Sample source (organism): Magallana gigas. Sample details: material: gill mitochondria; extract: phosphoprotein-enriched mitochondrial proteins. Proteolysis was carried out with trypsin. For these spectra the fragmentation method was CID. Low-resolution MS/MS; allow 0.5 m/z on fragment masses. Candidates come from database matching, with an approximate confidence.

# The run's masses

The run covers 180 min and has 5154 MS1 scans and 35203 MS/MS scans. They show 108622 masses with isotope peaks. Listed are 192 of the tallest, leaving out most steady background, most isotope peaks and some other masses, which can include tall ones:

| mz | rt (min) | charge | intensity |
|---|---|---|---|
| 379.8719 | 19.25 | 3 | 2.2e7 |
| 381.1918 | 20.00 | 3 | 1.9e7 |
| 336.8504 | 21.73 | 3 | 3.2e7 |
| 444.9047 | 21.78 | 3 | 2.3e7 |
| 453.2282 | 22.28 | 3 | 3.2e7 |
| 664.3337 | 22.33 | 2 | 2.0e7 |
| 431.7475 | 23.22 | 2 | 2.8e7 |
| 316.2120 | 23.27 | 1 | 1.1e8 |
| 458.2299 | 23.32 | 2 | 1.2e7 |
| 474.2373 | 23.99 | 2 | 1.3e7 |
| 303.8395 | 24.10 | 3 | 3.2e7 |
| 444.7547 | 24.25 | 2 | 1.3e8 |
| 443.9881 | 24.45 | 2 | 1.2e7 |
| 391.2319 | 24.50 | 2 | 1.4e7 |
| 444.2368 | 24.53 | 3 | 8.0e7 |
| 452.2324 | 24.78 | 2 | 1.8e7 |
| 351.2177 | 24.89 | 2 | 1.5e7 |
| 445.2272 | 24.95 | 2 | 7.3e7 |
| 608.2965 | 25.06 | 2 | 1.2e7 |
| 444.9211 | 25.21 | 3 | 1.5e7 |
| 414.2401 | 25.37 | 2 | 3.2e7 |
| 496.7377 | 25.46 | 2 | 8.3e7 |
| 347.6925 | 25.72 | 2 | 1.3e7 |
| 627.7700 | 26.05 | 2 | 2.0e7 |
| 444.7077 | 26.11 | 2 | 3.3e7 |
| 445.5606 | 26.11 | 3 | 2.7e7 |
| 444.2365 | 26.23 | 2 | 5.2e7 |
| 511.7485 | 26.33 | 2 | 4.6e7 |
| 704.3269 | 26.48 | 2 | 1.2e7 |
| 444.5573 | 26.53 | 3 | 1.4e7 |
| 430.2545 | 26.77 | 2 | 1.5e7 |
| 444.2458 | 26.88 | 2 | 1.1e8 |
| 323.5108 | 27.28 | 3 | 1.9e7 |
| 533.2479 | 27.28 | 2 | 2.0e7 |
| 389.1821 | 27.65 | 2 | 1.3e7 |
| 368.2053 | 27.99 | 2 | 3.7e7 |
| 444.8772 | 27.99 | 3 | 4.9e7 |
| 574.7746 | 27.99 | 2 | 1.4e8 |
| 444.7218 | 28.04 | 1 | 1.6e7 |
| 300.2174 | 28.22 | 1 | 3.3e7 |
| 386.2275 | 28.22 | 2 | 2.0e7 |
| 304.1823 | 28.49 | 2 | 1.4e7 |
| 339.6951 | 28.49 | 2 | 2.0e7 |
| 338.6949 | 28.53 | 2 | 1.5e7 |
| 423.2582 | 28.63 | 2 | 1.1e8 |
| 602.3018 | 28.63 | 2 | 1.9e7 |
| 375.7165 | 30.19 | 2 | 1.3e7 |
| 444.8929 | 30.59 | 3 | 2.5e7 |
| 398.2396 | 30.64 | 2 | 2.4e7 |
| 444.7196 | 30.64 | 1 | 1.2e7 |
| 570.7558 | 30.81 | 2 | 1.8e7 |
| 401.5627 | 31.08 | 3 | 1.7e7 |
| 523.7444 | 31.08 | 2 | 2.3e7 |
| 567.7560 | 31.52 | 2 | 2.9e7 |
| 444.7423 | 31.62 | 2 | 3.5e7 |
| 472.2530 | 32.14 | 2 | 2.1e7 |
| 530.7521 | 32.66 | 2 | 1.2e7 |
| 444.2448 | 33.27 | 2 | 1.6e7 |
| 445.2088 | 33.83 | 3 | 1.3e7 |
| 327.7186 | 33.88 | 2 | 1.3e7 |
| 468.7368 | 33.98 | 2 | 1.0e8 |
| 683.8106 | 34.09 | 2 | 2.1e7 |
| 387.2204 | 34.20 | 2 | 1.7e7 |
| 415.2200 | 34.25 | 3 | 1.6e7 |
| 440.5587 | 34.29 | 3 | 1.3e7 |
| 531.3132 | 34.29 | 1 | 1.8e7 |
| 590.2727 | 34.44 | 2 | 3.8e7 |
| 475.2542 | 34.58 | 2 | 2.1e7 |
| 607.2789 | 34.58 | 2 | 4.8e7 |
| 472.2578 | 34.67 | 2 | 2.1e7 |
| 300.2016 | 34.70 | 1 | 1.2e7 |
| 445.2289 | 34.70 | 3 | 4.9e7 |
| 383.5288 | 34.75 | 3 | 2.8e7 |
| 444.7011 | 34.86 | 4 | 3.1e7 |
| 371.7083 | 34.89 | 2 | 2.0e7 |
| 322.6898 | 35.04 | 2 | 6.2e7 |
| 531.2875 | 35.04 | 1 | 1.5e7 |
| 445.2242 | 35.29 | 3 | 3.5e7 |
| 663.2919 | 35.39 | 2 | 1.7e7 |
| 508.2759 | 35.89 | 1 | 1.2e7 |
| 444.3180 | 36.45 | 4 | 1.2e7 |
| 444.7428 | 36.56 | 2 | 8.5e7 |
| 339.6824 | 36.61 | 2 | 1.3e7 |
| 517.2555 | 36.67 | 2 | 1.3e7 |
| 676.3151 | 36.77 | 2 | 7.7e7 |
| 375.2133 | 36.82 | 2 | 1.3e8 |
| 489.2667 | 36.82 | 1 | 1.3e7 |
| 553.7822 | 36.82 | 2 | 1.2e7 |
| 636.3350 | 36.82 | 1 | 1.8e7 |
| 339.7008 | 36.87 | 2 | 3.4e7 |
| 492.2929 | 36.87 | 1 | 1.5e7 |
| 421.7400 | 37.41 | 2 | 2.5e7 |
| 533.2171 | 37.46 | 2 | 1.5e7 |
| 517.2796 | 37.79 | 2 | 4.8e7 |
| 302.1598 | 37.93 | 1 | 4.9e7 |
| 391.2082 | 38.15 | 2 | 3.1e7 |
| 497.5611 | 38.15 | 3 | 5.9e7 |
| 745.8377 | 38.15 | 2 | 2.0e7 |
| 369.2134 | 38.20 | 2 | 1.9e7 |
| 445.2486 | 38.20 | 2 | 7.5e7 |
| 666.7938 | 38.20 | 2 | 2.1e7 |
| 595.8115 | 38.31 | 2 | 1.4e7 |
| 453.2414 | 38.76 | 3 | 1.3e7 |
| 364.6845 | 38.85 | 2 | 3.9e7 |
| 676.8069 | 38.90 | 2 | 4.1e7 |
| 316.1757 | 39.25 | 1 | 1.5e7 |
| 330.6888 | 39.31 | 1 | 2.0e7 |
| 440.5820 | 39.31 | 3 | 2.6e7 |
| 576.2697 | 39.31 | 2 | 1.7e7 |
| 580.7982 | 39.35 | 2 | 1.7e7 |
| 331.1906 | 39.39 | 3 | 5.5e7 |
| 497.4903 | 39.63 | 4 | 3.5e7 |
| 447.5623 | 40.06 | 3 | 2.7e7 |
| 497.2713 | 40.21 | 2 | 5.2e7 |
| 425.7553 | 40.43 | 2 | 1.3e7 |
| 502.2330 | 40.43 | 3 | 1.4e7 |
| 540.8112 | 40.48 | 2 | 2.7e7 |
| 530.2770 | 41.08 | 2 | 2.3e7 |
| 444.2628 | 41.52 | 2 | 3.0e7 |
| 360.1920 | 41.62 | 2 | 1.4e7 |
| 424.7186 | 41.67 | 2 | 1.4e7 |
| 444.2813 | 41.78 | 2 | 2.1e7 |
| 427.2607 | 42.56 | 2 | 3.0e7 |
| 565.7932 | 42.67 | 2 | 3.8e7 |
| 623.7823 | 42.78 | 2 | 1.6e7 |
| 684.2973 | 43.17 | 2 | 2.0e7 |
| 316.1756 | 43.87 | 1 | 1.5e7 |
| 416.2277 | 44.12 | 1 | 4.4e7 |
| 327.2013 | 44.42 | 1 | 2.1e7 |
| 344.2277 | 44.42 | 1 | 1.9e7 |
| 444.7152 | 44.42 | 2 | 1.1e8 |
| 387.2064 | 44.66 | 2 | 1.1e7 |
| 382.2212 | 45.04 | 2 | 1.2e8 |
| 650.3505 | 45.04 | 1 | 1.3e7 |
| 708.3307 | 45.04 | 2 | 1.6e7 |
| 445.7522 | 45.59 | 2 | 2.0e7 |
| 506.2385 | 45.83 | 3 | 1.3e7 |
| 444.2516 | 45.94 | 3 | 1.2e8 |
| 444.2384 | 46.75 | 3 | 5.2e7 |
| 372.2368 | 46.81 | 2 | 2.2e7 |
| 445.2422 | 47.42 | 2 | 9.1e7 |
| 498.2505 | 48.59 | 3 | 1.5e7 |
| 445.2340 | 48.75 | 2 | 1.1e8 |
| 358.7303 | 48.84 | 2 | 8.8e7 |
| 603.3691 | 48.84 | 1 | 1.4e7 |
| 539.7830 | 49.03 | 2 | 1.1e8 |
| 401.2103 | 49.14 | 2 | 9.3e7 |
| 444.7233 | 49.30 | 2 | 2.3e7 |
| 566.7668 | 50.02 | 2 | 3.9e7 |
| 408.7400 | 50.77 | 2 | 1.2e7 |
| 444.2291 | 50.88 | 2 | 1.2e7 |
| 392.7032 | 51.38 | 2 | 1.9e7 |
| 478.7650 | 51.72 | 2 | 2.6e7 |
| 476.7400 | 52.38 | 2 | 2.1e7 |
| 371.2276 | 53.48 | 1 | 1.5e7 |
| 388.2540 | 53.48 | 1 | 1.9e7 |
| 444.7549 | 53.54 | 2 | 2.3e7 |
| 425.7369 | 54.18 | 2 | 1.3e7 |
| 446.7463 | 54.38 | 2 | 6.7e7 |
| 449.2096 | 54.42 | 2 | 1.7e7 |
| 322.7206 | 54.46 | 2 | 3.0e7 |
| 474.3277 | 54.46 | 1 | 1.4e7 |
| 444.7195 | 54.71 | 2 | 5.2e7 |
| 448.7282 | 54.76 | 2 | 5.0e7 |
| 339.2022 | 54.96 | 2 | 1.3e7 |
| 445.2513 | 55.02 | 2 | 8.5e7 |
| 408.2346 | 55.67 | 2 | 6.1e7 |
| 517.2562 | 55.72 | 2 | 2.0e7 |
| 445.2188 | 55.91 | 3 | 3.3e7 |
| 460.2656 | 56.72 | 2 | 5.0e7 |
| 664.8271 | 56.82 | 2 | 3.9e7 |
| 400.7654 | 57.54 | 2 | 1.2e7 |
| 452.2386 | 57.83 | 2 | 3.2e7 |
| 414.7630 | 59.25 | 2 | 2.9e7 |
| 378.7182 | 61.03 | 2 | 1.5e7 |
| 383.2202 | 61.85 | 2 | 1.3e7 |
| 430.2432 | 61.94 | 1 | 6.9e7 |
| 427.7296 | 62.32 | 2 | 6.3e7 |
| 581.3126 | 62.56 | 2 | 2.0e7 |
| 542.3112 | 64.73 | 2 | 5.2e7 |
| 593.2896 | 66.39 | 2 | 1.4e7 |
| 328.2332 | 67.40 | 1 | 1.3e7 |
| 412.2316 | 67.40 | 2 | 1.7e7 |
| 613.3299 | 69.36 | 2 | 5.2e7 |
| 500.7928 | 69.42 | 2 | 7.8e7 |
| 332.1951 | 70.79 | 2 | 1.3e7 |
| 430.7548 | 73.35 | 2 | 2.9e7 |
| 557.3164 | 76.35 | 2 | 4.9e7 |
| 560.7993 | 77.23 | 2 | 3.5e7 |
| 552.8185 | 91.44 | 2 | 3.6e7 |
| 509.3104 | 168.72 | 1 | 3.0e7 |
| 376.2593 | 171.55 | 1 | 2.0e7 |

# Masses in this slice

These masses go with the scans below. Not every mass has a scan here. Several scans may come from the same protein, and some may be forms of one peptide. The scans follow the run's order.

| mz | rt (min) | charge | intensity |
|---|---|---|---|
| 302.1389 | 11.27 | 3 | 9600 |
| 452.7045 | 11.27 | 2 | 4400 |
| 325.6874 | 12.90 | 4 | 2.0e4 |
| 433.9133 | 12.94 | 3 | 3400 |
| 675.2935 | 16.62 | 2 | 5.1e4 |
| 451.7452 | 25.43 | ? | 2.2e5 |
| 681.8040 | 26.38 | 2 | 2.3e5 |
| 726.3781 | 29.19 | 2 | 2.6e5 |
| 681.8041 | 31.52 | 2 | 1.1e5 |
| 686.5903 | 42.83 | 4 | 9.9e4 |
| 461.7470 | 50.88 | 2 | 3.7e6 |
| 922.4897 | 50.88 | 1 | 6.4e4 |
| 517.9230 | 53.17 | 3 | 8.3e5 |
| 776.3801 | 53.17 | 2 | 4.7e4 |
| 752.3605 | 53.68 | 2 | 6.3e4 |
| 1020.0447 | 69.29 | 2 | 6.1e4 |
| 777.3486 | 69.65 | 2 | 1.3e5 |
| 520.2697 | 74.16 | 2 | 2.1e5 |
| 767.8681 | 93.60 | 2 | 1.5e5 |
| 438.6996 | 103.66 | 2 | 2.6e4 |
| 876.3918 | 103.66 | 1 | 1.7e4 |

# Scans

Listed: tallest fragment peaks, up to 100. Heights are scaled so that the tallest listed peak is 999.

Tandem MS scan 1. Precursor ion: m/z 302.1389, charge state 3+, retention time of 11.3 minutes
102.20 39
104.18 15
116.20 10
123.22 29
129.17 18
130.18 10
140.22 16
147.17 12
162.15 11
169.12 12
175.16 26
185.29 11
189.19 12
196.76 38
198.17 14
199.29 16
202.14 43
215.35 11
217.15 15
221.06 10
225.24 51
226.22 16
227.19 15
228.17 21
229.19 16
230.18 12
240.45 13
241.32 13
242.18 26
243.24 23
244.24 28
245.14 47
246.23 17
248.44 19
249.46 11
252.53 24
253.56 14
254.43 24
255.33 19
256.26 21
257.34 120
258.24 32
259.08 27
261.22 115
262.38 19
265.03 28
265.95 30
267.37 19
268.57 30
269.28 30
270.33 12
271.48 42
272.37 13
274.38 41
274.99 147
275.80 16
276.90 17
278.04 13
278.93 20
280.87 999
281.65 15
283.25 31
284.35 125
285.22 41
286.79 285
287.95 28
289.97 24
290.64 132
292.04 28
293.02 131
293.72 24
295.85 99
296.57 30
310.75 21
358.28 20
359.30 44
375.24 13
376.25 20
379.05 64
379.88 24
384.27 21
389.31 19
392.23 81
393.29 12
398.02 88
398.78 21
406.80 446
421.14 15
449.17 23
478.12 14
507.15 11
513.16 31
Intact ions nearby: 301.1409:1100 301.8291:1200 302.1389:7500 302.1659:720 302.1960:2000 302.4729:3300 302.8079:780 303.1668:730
Fragment assignments: y2 261.22, y3 392.23, b3 398.02, b4 513.16, b4^2+ 257.34, y3 isotope 393.29
ID: M(+15.99)HLDMNK (0.99)

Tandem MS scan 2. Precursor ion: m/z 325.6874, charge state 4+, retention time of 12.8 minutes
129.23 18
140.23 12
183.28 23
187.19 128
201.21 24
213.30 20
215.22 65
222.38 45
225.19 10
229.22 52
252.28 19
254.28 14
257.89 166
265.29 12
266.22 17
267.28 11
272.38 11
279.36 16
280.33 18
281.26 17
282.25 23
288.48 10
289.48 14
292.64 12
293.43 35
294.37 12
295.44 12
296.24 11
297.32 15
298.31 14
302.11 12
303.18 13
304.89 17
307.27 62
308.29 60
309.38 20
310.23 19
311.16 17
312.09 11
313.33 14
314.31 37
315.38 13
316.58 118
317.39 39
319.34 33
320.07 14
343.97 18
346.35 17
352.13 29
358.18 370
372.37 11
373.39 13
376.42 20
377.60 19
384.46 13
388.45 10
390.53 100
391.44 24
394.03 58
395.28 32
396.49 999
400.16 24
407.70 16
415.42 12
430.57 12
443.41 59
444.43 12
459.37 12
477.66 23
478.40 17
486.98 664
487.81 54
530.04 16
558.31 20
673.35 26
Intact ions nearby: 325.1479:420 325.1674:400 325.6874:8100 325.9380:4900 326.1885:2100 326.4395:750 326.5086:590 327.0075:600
Fragment assignments: y5^2+ 257.89, y10^2+ 486.98, y11^3+ 358.18, y12^3+ 396.49, b2 229.22, a2 201.21
ID: IDVSAKGDAPAKK (0.99)

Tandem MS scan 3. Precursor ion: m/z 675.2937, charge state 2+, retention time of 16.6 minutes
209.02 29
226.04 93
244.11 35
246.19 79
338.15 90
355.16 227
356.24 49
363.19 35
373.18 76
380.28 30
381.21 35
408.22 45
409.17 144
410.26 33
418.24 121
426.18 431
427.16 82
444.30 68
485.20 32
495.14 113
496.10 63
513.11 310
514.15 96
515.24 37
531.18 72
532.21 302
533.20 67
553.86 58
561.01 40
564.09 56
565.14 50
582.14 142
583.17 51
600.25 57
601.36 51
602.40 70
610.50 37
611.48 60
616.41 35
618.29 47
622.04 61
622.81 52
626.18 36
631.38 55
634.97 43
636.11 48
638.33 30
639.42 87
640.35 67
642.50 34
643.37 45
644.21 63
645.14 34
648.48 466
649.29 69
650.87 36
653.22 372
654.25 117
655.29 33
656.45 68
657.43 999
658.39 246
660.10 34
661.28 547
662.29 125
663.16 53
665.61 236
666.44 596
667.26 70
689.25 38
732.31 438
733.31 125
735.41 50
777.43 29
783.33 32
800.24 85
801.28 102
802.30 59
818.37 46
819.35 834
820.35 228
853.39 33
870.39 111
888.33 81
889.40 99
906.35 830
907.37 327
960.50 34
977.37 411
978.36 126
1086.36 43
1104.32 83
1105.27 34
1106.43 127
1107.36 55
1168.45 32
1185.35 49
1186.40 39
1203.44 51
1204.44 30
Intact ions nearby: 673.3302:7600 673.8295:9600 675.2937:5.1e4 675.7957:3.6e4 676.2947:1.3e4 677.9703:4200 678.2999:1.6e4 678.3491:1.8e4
Fragment assignments: y2 246.19, y4 418.24, y5 532.21, y6 661.28, y7 732.31, y8 819.35, y9 906.35, y10 977.37, y11 1106.43, b2 244.11, b3 373.18, b5 531.18, b6 618.29, b7 689.25, b8 818.37, b11 1104.32, y6-17 644.21, y9-18 888.33, y9-17 889.40, b2-18 226.04, b3-18 355.16, b4-18 426.18, b5-18 513.11, b6-18 600.25, b8-18 800.24, b11-18 1086.36, b12-18 1185.35, b8-17 or y8-18 801.28, precursor-18^2+ 666.44, b3-18 isotope 356.24, y5 isotope 533.20, y6-17 isotope 645.14, y6 isotope 662.29, y7 isotope 733.31, y8 isotope 820.35, y9 isotope 907.37, y10 isotope 978.36, b11 isotope 1105.27, y11 isotope 1107.36
ID: ENEASSAENGDVK (0.99)

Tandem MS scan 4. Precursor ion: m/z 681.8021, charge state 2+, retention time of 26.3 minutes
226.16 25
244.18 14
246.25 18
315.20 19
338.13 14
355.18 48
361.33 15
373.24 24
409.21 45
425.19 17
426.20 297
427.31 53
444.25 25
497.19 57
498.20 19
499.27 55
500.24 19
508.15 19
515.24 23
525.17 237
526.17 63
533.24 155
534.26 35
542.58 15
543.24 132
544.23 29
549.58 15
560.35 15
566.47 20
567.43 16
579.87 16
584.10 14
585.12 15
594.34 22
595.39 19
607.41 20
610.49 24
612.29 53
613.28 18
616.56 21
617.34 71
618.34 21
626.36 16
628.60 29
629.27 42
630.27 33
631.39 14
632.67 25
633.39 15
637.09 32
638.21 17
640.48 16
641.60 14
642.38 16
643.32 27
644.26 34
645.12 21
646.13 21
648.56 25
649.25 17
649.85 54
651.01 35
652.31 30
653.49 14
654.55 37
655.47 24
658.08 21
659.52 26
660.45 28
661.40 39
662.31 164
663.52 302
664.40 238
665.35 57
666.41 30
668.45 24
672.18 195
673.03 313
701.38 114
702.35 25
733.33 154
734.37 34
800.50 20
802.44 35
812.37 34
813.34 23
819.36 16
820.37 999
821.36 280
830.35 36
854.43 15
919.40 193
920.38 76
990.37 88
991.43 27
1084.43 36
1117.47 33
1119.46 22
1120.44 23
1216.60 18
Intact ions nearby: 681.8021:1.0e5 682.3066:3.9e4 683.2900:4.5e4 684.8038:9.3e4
Fragment assignments: y5 533.24, y6 662.31, y7 733.33, y8 820.37, y9 919.40, y10 990.37, y11 1119.46, y12^2+ 617.34, b3 373.24, b4 444.25, b5 543.24, b7 701.38, b8 830.35, b11 1117.47, y6-18 644.26, b2-18 226.16, b3-18 355.18, b4-18 426.20, b5-18 525.17, b6-18 612.29, b8-18 812.37, precursor-18^2+ 673.03, b4-18 isotope 427.31, y5 isotope 534.26, b5 isotope 544.23, b7 isotope 702.35, y7 isotope 734.37, y8 isotope 821.36, y9 isotope 920.38, y10 isotope 991.43
ID: ENEAVSAEN(+0.98)GDVK (0.90)

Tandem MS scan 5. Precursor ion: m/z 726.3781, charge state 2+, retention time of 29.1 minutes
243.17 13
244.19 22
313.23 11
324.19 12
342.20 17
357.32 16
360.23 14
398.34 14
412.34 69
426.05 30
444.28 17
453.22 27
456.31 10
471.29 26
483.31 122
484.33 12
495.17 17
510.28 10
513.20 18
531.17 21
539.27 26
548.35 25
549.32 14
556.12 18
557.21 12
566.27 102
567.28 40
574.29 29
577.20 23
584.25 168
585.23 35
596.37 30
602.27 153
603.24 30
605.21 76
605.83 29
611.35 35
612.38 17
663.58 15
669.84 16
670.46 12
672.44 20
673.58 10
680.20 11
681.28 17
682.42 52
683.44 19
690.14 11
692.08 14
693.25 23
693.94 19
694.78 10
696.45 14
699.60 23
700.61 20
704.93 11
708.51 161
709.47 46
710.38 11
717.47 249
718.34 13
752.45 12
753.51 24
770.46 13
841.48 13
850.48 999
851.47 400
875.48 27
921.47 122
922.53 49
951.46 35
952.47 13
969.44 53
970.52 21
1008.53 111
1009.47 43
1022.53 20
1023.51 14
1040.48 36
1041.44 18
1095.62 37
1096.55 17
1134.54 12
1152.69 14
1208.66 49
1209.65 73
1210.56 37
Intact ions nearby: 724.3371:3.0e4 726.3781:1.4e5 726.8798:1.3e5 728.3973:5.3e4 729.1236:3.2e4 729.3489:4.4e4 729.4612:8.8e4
Fragment assignments: y2 244.19, y4 412.34, y5 483.31, y6 611.35, y7 682.42, y8 753.51, y9 850.48, y10 921.47, y11 1008.53, y12 1095.62, y12^2+ 548.35, y14 1209.65, b6 531.17, b7 602.27, b11 969.44, b12 1040.48, b14 1208.66, b7-18 584.25, b11-18 951.46, b12-18 1022.53, a7 574.29, precursor-18^2+ 717.47, y5 isotope 484.33, b7 isotope 603.24, y6 isotope 612.38, y7 isotope 683.44, y9 isotope 851.47, y10 isotope 922.53, b11 isotope 970.52, y11 isotope 1009.47, b12 isotope 1041.44, y12 isotope 1096.55, y14 isotope 1210.56
ID: LEGGSSAPAAQAPAPK (0.99)

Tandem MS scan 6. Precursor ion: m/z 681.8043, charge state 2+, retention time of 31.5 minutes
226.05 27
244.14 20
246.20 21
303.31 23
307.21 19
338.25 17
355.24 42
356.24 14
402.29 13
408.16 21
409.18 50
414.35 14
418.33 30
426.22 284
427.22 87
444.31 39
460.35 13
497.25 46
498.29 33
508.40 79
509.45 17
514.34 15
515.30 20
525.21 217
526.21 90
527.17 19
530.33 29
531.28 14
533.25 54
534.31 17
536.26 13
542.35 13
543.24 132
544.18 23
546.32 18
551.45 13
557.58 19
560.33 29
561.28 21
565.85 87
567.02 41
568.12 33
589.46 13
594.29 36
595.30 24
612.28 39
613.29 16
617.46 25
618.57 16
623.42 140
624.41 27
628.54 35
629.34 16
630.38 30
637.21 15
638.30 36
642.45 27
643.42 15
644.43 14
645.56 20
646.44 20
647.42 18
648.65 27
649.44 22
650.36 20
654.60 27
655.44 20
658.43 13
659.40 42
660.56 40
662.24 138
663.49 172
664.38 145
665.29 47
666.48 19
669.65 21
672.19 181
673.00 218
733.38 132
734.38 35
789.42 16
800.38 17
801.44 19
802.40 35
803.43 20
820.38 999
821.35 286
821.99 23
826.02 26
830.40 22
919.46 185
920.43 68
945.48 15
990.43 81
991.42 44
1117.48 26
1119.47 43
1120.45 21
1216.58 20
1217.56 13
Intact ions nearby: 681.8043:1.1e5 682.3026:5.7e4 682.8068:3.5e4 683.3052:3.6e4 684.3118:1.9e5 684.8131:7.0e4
The same precursor as scan 4, but 5 min later. Recurring here: that scan's b11, y5, y6, y7, y8, y9, y10 and y11.
Fragment assignments: y2 246.20, y4 418.33, y5 533.25, y6 662.24, y7 733.38, y8 820.38, y9 919.46, y10 990.43, y11 1119.47, y11^2+ 560.33, b4 444.31, b5 543.24, b6 630.38, b8 830.40, b11 1117.48, b2-18 226.05, b3-18 355.24, b4-18 426.22, b5-18 525.21, b6-18 612.28, precursor-18^2+ 673.00, b3-18 isotope 356.24, y5 isotope 534.31, b5 isotope 544.18, y7 isotope 734.38, y8 isotope 821.35, y9 isotope 920.43, y10 isotope 991.42, y11 isotope 1120.45
ID: ENEAVSAEN(+0.98)GDVK (0.99)

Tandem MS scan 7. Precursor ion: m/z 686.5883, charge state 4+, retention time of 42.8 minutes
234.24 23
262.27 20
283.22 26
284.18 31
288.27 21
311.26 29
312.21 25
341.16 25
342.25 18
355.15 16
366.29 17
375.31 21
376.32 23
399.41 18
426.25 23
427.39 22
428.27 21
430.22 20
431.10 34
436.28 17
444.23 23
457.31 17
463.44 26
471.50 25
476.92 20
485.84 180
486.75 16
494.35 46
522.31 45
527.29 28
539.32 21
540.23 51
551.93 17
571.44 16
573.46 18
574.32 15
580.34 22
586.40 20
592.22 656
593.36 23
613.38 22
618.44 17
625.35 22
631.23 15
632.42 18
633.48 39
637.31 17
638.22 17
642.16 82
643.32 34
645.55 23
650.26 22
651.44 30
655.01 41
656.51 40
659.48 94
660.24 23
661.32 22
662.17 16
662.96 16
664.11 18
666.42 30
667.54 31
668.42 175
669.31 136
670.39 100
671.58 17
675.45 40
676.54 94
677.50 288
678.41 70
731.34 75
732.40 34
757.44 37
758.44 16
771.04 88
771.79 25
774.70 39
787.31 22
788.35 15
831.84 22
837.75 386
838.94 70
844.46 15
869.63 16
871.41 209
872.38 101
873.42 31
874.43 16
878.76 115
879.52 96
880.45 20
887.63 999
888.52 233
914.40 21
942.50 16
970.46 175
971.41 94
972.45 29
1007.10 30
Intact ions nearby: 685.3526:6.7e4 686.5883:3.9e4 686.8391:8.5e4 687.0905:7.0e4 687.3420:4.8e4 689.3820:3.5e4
Fragment assignments: y2 234.24, y7 731.34, y12^2+ 659.48, y16^2+ 887.63, y16^3+ 592.22, b3 341.16, b5 527.29, b6 642.16, b8 871.41, b9 970.46, b9^2+ 485.84, b23^3+ 837.75, b16^2+ or y16-18^2+ 878.76, b6 isotope 643.32, y7 isotope 732.40, b8 isotope 872.38, b9 isotope 971.41
ID: RAISVDDNVPETESKDQKPVADDSK (0.99)

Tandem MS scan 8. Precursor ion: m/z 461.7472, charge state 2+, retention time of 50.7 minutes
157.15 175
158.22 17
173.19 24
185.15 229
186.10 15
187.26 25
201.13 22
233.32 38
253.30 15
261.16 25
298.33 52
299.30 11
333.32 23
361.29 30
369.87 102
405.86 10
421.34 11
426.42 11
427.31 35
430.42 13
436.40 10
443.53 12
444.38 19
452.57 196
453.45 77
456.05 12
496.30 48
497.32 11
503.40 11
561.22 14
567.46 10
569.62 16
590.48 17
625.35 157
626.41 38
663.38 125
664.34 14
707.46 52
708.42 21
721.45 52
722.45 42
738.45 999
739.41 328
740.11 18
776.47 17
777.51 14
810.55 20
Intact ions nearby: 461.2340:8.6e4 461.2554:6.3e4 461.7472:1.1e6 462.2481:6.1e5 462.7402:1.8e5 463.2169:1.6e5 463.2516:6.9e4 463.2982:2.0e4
Fragment assignments: y3 333.32, y4 496.30, y5 625.35, y6 738.45, y6^2+ 369.87, b2 185.15, b3 298.33, b4 427.31, y6-17 721.45, a2 157.15, precursor-18^2+ 452.57, y4 isotope 497.32, y5 isotope 626.41, y6 isotope 739.41
ID: AILEYGEK (0.99)

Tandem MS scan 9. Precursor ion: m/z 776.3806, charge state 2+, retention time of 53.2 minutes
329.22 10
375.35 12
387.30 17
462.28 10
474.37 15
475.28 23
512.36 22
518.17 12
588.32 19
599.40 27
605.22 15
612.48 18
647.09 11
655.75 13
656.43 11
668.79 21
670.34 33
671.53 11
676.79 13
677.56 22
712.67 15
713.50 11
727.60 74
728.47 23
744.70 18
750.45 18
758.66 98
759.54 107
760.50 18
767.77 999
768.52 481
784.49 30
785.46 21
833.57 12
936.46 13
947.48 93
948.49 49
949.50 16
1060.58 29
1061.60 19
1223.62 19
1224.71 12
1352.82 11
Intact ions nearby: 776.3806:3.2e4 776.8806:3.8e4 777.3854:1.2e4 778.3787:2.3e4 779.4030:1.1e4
Fragment assignments: y4 512.36, y5 599.40, y6 670.34, y7 784.49, y8 947.48, y9 1060.58, b4-17 475.28, precursor-18^2+ 767.77, y6 isotope 671.53, y8 isotope 948.49, y9 isotope 1061.60
ID: QAEYIYNASHSIR (0.99)

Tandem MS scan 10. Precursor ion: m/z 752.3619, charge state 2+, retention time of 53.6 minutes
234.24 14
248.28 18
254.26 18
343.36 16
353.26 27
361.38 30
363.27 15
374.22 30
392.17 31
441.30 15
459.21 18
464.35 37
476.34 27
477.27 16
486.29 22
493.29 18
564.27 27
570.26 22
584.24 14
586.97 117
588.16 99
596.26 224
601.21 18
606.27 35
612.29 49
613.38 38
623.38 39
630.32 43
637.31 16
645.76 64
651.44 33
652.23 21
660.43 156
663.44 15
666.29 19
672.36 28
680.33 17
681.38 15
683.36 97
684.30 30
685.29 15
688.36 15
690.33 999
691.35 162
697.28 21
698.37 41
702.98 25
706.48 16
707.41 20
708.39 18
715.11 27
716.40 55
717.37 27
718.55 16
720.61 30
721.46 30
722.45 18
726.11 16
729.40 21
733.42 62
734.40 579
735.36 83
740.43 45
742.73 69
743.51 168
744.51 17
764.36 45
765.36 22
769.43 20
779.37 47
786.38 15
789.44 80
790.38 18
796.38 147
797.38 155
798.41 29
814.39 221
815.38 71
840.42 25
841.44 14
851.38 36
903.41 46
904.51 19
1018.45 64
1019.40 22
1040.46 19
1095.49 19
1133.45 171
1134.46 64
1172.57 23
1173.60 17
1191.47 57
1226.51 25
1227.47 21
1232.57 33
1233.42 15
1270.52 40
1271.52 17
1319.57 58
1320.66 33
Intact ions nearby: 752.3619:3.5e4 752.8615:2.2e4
Fragment assignments: y4 464.35, y6 690.33, y7 789.44, y8 903.41, y9 1018.45, y10 1133.45, y11 1232.57, y12 1319.57, y12^2+ 660.43, b5 486.29, b8 814.39, b12 1270.52, y6-18 672.36, b4-18 353.26, b7-18 697.28, b7-17 698.37, b8-18 796.38, b8-17 797.38, precursor-18^2+ 743.51, y6 isotope 691.35, y7 isotope 790.38, b8-17 isotope 798.41, b8 isotope 815.38, y8 isotope 904.51, y9 isotope 1019.40, y10 isotope 1134.46, y11 isotope 1233.42, b12 isotope 1271.52, y12 isotope 1320.66
ID: AISVDDNVPETESK (0.99)

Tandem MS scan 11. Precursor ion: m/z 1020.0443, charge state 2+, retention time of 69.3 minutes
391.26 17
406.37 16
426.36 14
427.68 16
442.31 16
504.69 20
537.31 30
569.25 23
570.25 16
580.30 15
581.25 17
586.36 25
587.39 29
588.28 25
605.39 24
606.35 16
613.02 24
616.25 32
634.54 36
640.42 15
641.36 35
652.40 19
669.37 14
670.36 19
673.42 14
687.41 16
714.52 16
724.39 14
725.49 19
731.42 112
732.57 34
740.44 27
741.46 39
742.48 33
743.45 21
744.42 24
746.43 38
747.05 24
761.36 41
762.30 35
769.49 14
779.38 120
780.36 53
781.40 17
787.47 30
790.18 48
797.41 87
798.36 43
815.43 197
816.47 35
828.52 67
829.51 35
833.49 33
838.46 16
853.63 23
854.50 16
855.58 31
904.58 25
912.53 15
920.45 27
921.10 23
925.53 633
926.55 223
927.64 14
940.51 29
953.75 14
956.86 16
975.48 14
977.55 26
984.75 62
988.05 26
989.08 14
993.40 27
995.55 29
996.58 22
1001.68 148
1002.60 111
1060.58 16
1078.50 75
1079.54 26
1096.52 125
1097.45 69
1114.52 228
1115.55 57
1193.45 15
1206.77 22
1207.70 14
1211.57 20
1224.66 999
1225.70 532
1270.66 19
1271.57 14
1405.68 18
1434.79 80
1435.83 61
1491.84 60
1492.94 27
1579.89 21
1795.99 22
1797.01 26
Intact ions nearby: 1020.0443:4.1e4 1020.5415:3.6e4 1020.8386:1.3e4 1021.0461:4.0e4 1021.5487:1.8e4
Fragment assignments: y5 537.31, y7 731.42, y8 828.52, y9 925.53, y12 1224.66, y12^2+ 613.02, y14 1434.79, y15 1491.84, y15^2+ 746.43, y17^2+ 833.49, y19^2+ 920.45, b9 815.43, b12 1114.52, b13 1211.57, b15 1405.68, b19 1795.99, y12-18 1206.77, b9-18 797.41, b11-18 995.55, b12-18 1096.52, a9 787.47, y7 isotope 732.57, b9 isotope 816.47, y8 isotope 829.51, y9 isotope 926.55, b12 isotope 1115.55, y12 isotope 1225.70, y14 isotope 1435.83, y15 isotope 1492.94, b19 isotope 1797.01
ID: AQSSSSGPIPTTPPPPPPVPK (0.99)

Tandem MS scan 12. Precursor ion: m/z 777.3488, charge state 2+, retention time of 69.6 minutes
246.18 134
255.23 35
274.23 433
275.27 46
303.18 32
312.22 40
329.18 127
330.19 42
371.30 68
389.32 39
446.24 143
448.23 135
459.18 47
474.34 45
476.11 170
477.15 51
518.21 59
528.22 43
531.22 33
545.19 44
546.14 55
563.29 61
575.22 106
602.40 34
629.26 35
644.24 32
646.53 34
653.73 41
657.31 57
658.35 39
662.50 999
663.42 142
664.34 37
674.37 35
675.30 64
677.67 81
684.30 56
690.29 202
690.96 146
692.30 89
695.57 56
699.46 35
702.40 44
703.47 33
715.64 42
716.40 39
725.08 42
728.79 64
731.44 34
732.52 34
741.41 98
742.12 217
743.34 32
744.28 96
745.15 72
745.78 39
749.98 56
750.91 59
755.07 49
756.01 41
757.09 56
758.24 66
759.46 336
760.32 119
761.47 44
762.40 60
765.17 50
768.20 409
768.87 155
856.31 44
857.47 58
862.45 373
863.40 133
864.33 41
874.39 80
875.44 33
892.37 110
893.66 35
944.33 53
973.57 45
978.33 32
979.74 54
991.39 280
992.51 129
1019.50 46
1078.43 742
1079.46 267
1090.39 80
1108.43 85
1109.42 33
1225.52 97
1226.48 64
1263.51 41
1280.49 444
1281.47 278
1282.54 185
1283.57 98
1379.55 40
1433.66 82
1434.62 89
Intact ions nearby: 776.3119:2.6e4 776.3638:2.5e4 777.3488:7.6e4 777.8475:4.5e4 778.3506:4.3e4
Fragment assignments: y2 274.23, y3 389.32, y4 446.24, y5 575.22, y6 662.50, y8 862.45, y9 991.39, y10 1078.43, y11 1225.52, y13^2+ 690.29, b3 329.18, b4 476.11, b5 563.29, b6 692.30, b8 892.37, b10 1108.43, b12 1280.49, y6-18 644.24, y9-18 973.57, b5-18 545.19, b6-18 674.37, b8-18 874.39, b10-18 1090.39, a4 448.23, precursor-18^2+ 768.20, b4 isotope 477.15, y6 isotope 663.42, y8 isotope 863.40, b8-18 isotope 875.44, y9 isotope 992.51, y10 isotope 1079.46, b10 isotope 1109.42, y11 isotope 1226.48, b12 isotope 1281.47
ID: C(+71.04)PGFSESISEGDVR (0.90)

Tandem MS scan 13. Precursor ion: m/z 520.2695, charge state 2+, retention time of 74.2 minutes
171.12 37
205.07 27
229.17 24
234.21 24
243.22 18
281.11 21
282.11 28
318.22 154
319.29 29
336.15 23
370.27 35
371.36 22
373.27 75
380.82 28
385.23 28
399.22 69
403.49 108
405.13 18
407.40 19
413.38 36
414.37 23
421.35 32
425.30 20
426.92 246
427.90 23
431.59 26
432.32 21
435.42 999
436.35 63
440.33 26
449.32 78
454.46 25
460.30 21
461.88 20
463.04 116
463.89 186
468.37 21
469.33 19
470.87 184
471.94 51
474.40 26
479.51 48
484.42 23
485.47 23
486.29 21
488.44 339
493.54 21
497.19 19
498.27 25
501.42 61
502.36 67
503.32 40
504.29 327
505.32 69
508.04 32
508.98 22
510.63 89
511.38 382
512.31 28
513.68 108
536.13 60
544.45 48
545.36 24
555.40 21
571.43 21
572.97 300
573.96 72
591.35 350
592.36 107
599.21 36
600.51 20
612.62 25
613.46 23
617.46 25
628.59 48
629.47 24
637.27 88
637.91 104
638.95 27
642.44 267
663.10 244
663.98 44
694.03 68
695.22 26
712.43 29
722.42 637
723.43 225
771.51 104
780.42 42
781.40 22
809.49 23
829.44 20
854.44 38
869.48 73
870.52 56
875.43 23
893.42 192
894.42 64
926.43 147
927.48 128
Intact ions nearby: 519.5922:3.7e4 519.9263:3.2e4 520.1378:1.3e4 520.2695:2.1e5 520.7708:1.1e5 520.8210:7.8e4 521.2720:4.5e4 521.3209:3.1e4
Fragment assignments: y4 504.29, y5 591.35, y6 722.42, y7 869.48, y7^2+ 435.42, y8 926.43, y8^2+ 463.89, b2 171.12, b3 318.22, b5 536.13, b7 780.42, b8 893.42, b8-18 875.43, precursor-18^2+ 511.38, y4 isotope 505.32, y5 isotope 592.36, y6 isotope 723.43, b7 isotope 781.40, b8 isotope 894.42
ID: LGM(+15.99)MSPFIK (0.99)

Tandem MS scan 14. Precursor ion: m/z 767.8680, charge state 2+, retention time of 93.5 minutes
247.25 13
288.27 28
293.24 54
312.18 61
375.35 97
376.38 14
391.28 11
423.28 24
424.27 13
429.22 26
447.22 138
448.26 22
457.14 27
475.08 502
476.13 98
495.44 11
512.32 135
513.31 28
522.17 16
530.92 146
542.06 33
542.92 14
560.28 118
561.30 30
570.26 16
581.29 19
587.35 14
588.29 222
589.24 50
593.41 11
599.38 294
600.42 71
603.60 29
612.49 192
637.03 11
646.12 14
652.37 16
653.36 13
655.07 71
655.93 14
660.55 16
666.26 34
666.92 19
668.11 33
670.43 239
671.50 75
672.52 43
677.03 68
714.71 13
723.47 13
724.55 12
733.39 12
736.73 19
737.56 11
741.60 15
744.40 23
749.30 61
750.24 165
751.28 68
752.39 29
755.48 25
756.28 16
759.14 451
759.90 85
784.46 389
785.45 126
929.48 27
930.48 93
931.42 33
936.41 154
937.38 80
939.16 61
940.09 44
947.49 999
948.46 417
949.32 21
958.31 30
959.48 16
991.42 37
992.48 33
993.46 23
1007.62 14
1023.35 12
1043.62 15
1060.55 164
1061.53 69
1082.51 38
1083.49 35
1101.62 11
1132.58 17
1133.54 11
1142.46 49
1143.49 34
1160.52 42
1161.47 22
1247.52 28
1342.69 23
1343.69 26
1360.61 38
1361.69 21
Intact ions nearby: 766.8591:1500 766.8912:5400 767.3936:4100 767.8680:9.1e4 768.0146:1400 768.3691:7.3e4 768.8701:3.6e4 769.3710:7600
Against scan 9, this peptide measures about 17.03 Da lighter. Shared peaks include that scan's y4, y5, y6, y7, y8 and y9.
Fragment assignments: y2 288.27, y3 375.35, y4 512.32, y5 599.38, y6 670.43, y7 784.46, y8 947.49, y9 1060.55, y9^2+ 530.92, y10^2+ 612.49, y11^2+ 677.03, b3 312.18, b4 475.08, b5 588.29, b8 936.41, b10 1160.52, b11 1247.52, b12 1360.61, y8-18 929.48, y8-17 930.48, b4-18 457.14, b10-18 1142.46, b12-18 1342.69, b12-17 1343.69, a4 447.22, a5 560.28, precursor-18^2+ 759.14, y3 isotope 376.38, b4 isotope 476.13, y4 isotope 513.31, b5 isotope 589.24, y5 isotope 600.42, y6 isotope 671.50, y7 isotope 785.45, y8-17 isotope 931.42, b8 isotope 937.38, y8 isotope 948.46, y9 isotope 1061.53, b10 isotope 1161.47, b12 isotope 1361.69
ID: (-17.03)-QAEYIYNASHSIR (0.99)

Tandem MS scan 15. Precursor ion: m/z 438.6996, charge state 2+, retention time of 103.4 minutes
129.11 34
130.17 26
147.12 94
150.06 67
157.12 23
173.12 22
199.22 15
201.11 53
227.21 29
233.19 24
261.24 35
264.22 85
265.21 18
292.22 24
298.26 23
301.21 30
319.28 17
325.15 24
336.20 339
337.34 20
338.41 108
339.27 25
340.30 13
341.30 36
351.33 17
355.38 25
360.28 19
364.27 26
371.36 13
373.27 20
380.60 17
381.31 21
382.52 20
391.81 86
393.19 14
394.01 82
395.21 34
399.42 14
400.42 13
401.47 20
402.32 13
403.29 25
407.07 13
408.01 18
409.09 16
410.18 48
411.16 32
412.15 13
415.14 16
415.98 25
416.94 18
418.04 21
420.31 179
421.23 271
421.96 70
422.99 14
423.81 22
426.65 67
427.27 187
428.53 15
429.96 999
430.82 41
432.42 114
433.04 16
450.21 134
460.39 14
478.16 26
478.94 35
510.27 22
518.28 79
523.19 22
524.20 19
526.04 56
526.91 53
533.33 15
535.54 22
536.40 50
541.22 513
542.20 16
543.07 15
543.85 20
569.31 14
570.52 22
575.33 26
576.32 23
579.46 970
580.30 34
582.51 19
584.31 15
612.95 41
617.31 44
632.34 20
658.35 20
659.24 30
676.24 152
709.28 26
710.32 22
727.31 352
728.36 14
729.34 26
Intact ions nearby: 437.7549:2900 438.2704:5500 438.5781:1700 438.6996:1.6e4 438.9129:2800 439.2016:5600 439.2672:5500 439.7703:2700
Fragment assignments: y1 150.06, y2 336.20, y3 450.21, y4 579.46, y5 676.24, b2 201.11, b3 298.26, b4 427.27, b5 541.22, b6 727.31, y5-18 658.35, y5-17 659.24, b5-18 523.19, b6-18 709.28, a2 173.12, precursor-18^2+ 429.96, b5 isotope 542.20, y4 isotope 580.30, b6 isotope 728.36
ID: LSPENWM (0.98)

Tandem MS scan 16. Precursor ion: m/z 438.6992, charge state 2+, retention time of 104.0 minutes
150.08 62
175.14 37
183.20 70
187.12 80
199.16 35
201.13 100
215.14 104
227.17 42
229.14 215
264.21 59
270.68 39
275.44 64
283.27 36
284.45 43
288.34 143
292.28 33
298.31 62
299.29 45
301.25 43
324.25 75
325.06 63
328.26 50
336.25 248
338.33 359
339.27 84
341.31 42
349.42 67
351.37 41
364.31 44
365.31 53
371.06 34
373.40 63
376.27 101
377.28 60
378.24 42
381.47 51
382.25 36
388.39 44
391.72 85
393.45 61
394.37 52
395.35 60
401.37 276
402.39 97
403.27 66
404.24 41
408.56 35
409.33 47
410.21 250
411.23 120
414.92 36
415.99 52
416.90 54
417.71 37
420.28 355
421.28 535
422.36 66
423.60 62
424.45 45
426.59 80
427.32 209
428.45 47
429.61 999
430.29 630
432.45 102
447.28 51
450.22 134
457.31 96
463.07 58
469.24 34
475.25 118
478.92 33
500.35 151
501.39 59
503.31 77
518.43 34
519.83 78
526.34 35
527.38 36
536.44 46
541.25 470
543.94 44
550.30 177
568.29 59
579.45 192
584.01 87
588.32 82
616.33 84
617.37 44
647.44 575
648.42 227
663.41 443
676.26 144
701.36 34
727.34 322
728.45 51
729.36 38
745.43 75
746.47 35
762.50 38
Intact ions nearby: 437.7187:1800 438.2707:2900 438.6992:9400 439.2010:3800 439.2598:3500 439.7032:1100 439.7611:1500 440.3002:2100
Same precursor as scan 15. Recurring here: scan 15's b4, b5, b6, y1, y2, y3, y4 and y5.
Fragment assignments: y1 150.08, y2 336.25, y3 450.22, y4 579.45, y5 676.26, b2 201.13, b3 298.31, b4 427.32, b5 541.25, b6 727.34, b2-18 183.20, b4-18 409.33, precursor-18^2+ 429.61, b4 isotope 428.45, b6 isotope 728.45
ID: LSPENWM (0.95)

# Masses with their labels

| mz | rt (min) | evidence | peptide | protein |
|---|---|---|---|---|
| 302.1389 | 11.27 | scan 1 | M(+15.99)HLDMNK | NADH dehydrogenase [ubiquinone] 1 alpha subcomplex subunit 4 (A0A8W8ND54) |
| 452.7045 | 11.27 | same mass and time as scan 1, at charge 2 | M(+15.99)HLDMNK | NADH dehydrogenase [ubiquinone] 1 alpha subcomplex subunit 4 (A0A8W8ND54) |
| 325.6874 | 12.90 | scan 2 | IDVSAKGDAPAKK | Dihydrolipoyllysine-residue succinyltransferase component of 2-oxoglutarate dehydrogenase complex, mitochondrial (A0A8W8I7C5) |
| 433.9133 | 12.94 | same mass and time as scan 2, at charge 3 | IDVSAKGDAPAKK | Dihydrolipoyllysine-residue succinyltransferase component of 2-oxoglutarate dehydrogenase complex, mitochondrial (A0A8W8I7C5) |
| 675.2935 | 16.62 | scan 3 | ENEASSAENGDVK | a variant or close relative of XK-related protein (K1QE53) |
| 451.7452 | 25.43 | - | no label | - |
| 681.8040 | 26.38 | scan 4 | ENEAVSAEN(+0.98)GDVK | XK-related protein (K1QE53) |
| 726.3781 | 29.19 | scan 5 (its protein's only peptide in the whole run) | LEGGSSAPAAQAPAPK | Elongation factor 1-delta (K1QWN2) (rests on one peptide) |
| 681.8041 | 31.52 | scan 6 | ENEAVSAEN(+0.98)GDVK | XK-related protein (K1QE53) |
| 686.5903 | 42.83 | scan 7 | RAISVDDNVPETESKDQKPVADDSK | XK-related protein (K1QE53) |
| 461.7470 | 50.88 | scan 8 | AILEYGEK | Dihydrolipoyllysine-residue succinyltransferase component of 2-oxoglutarate dehydrogenase complex, mitochondrial (A0A8W8I7C5) |
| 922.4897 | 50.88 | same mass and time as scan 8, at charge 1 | AILEYGEK | Dihydrolipoyllysine-residue succinyltransferase component of 2-oxoglutarate dehydrogenase complex, mitochondrial (A0A8W8I7C5) |
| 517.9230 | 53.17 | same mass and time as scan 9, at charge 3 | QAEYIYNASHSIR | XK-related protein (K1QE53) |
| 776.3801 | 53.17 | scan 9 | QAEYIYNASHSIR | XK-related protein (K1QE53) |
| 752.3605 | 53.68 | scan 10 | AISVDDNVPETESK | XK-related protein (K1QE53) |
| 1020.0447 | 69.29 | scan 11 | AQSSSSGPIPTTPPPPPPVPK | Dihydrolipoyllysine-residue succinyltransferase component of 2-oxoglutarate dehydrogenase complex, mitochondrial (A0A8W8I7C5) |
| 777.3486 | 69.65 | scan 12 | C(+71.04)PGFSESISEGDVR | Dihydrolipoyllysine-residue succinyltransferase component of 2-oxoglutarate dehydrogenase complex, mitochondrial (A0A8W8I7C5) |
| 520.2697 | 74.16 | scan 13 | LGM(+15.99)MSPFIK | Dihydrolipoyllysine-residue succinyltransferase component of 2-oxoglutarate dehydrogenase complex, mitochondrial (A0A8W8I7C5) |
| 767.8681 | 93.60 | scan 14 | (-17.03)-QAEYIYNASHSIR | XK-related protein (K1QE53) |
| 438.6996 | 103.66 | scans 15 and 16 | LSPENWM | NADH dehydrogenase [ubiquinone] 1 alpha subcomplex subunit 4 (A0A8W8ND54) |
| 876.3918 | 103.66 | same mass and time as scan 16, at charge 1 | LSPENWM | NADH dehydrogenase [ubiquinone] 1 alpha subcomplex subunit 4 (A0A8W8ND54) |

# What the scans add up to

- Scans 1, 15 and 16: 2 peptides of NADH dehydrogenase [ubiquinone] 1 alpha subcomplex subunit 4 (A0A8W8ND54, Magallana gigas). These scans cover residues 1-14 of its 104 residues.
- Scans 2, 8, 11, 12 and 13: 5 peptides of Dihydrolipoyllysine-residue succinyltransferase component of 2-oxoglutarate dehydrogenase complex, mitochondrial (A0A8W8I7C5, Magallana gigas). These scans cover residues 111-124, 179-191, 215-235, 319-327 and 385-392 of its 492 residues.
- Scans 3, 4, 6, 7, 9, 10 and 14: 5 peptides of XK-related protein (CGI_10026220, K1QE53, Magallana gigas) or of its close relatives.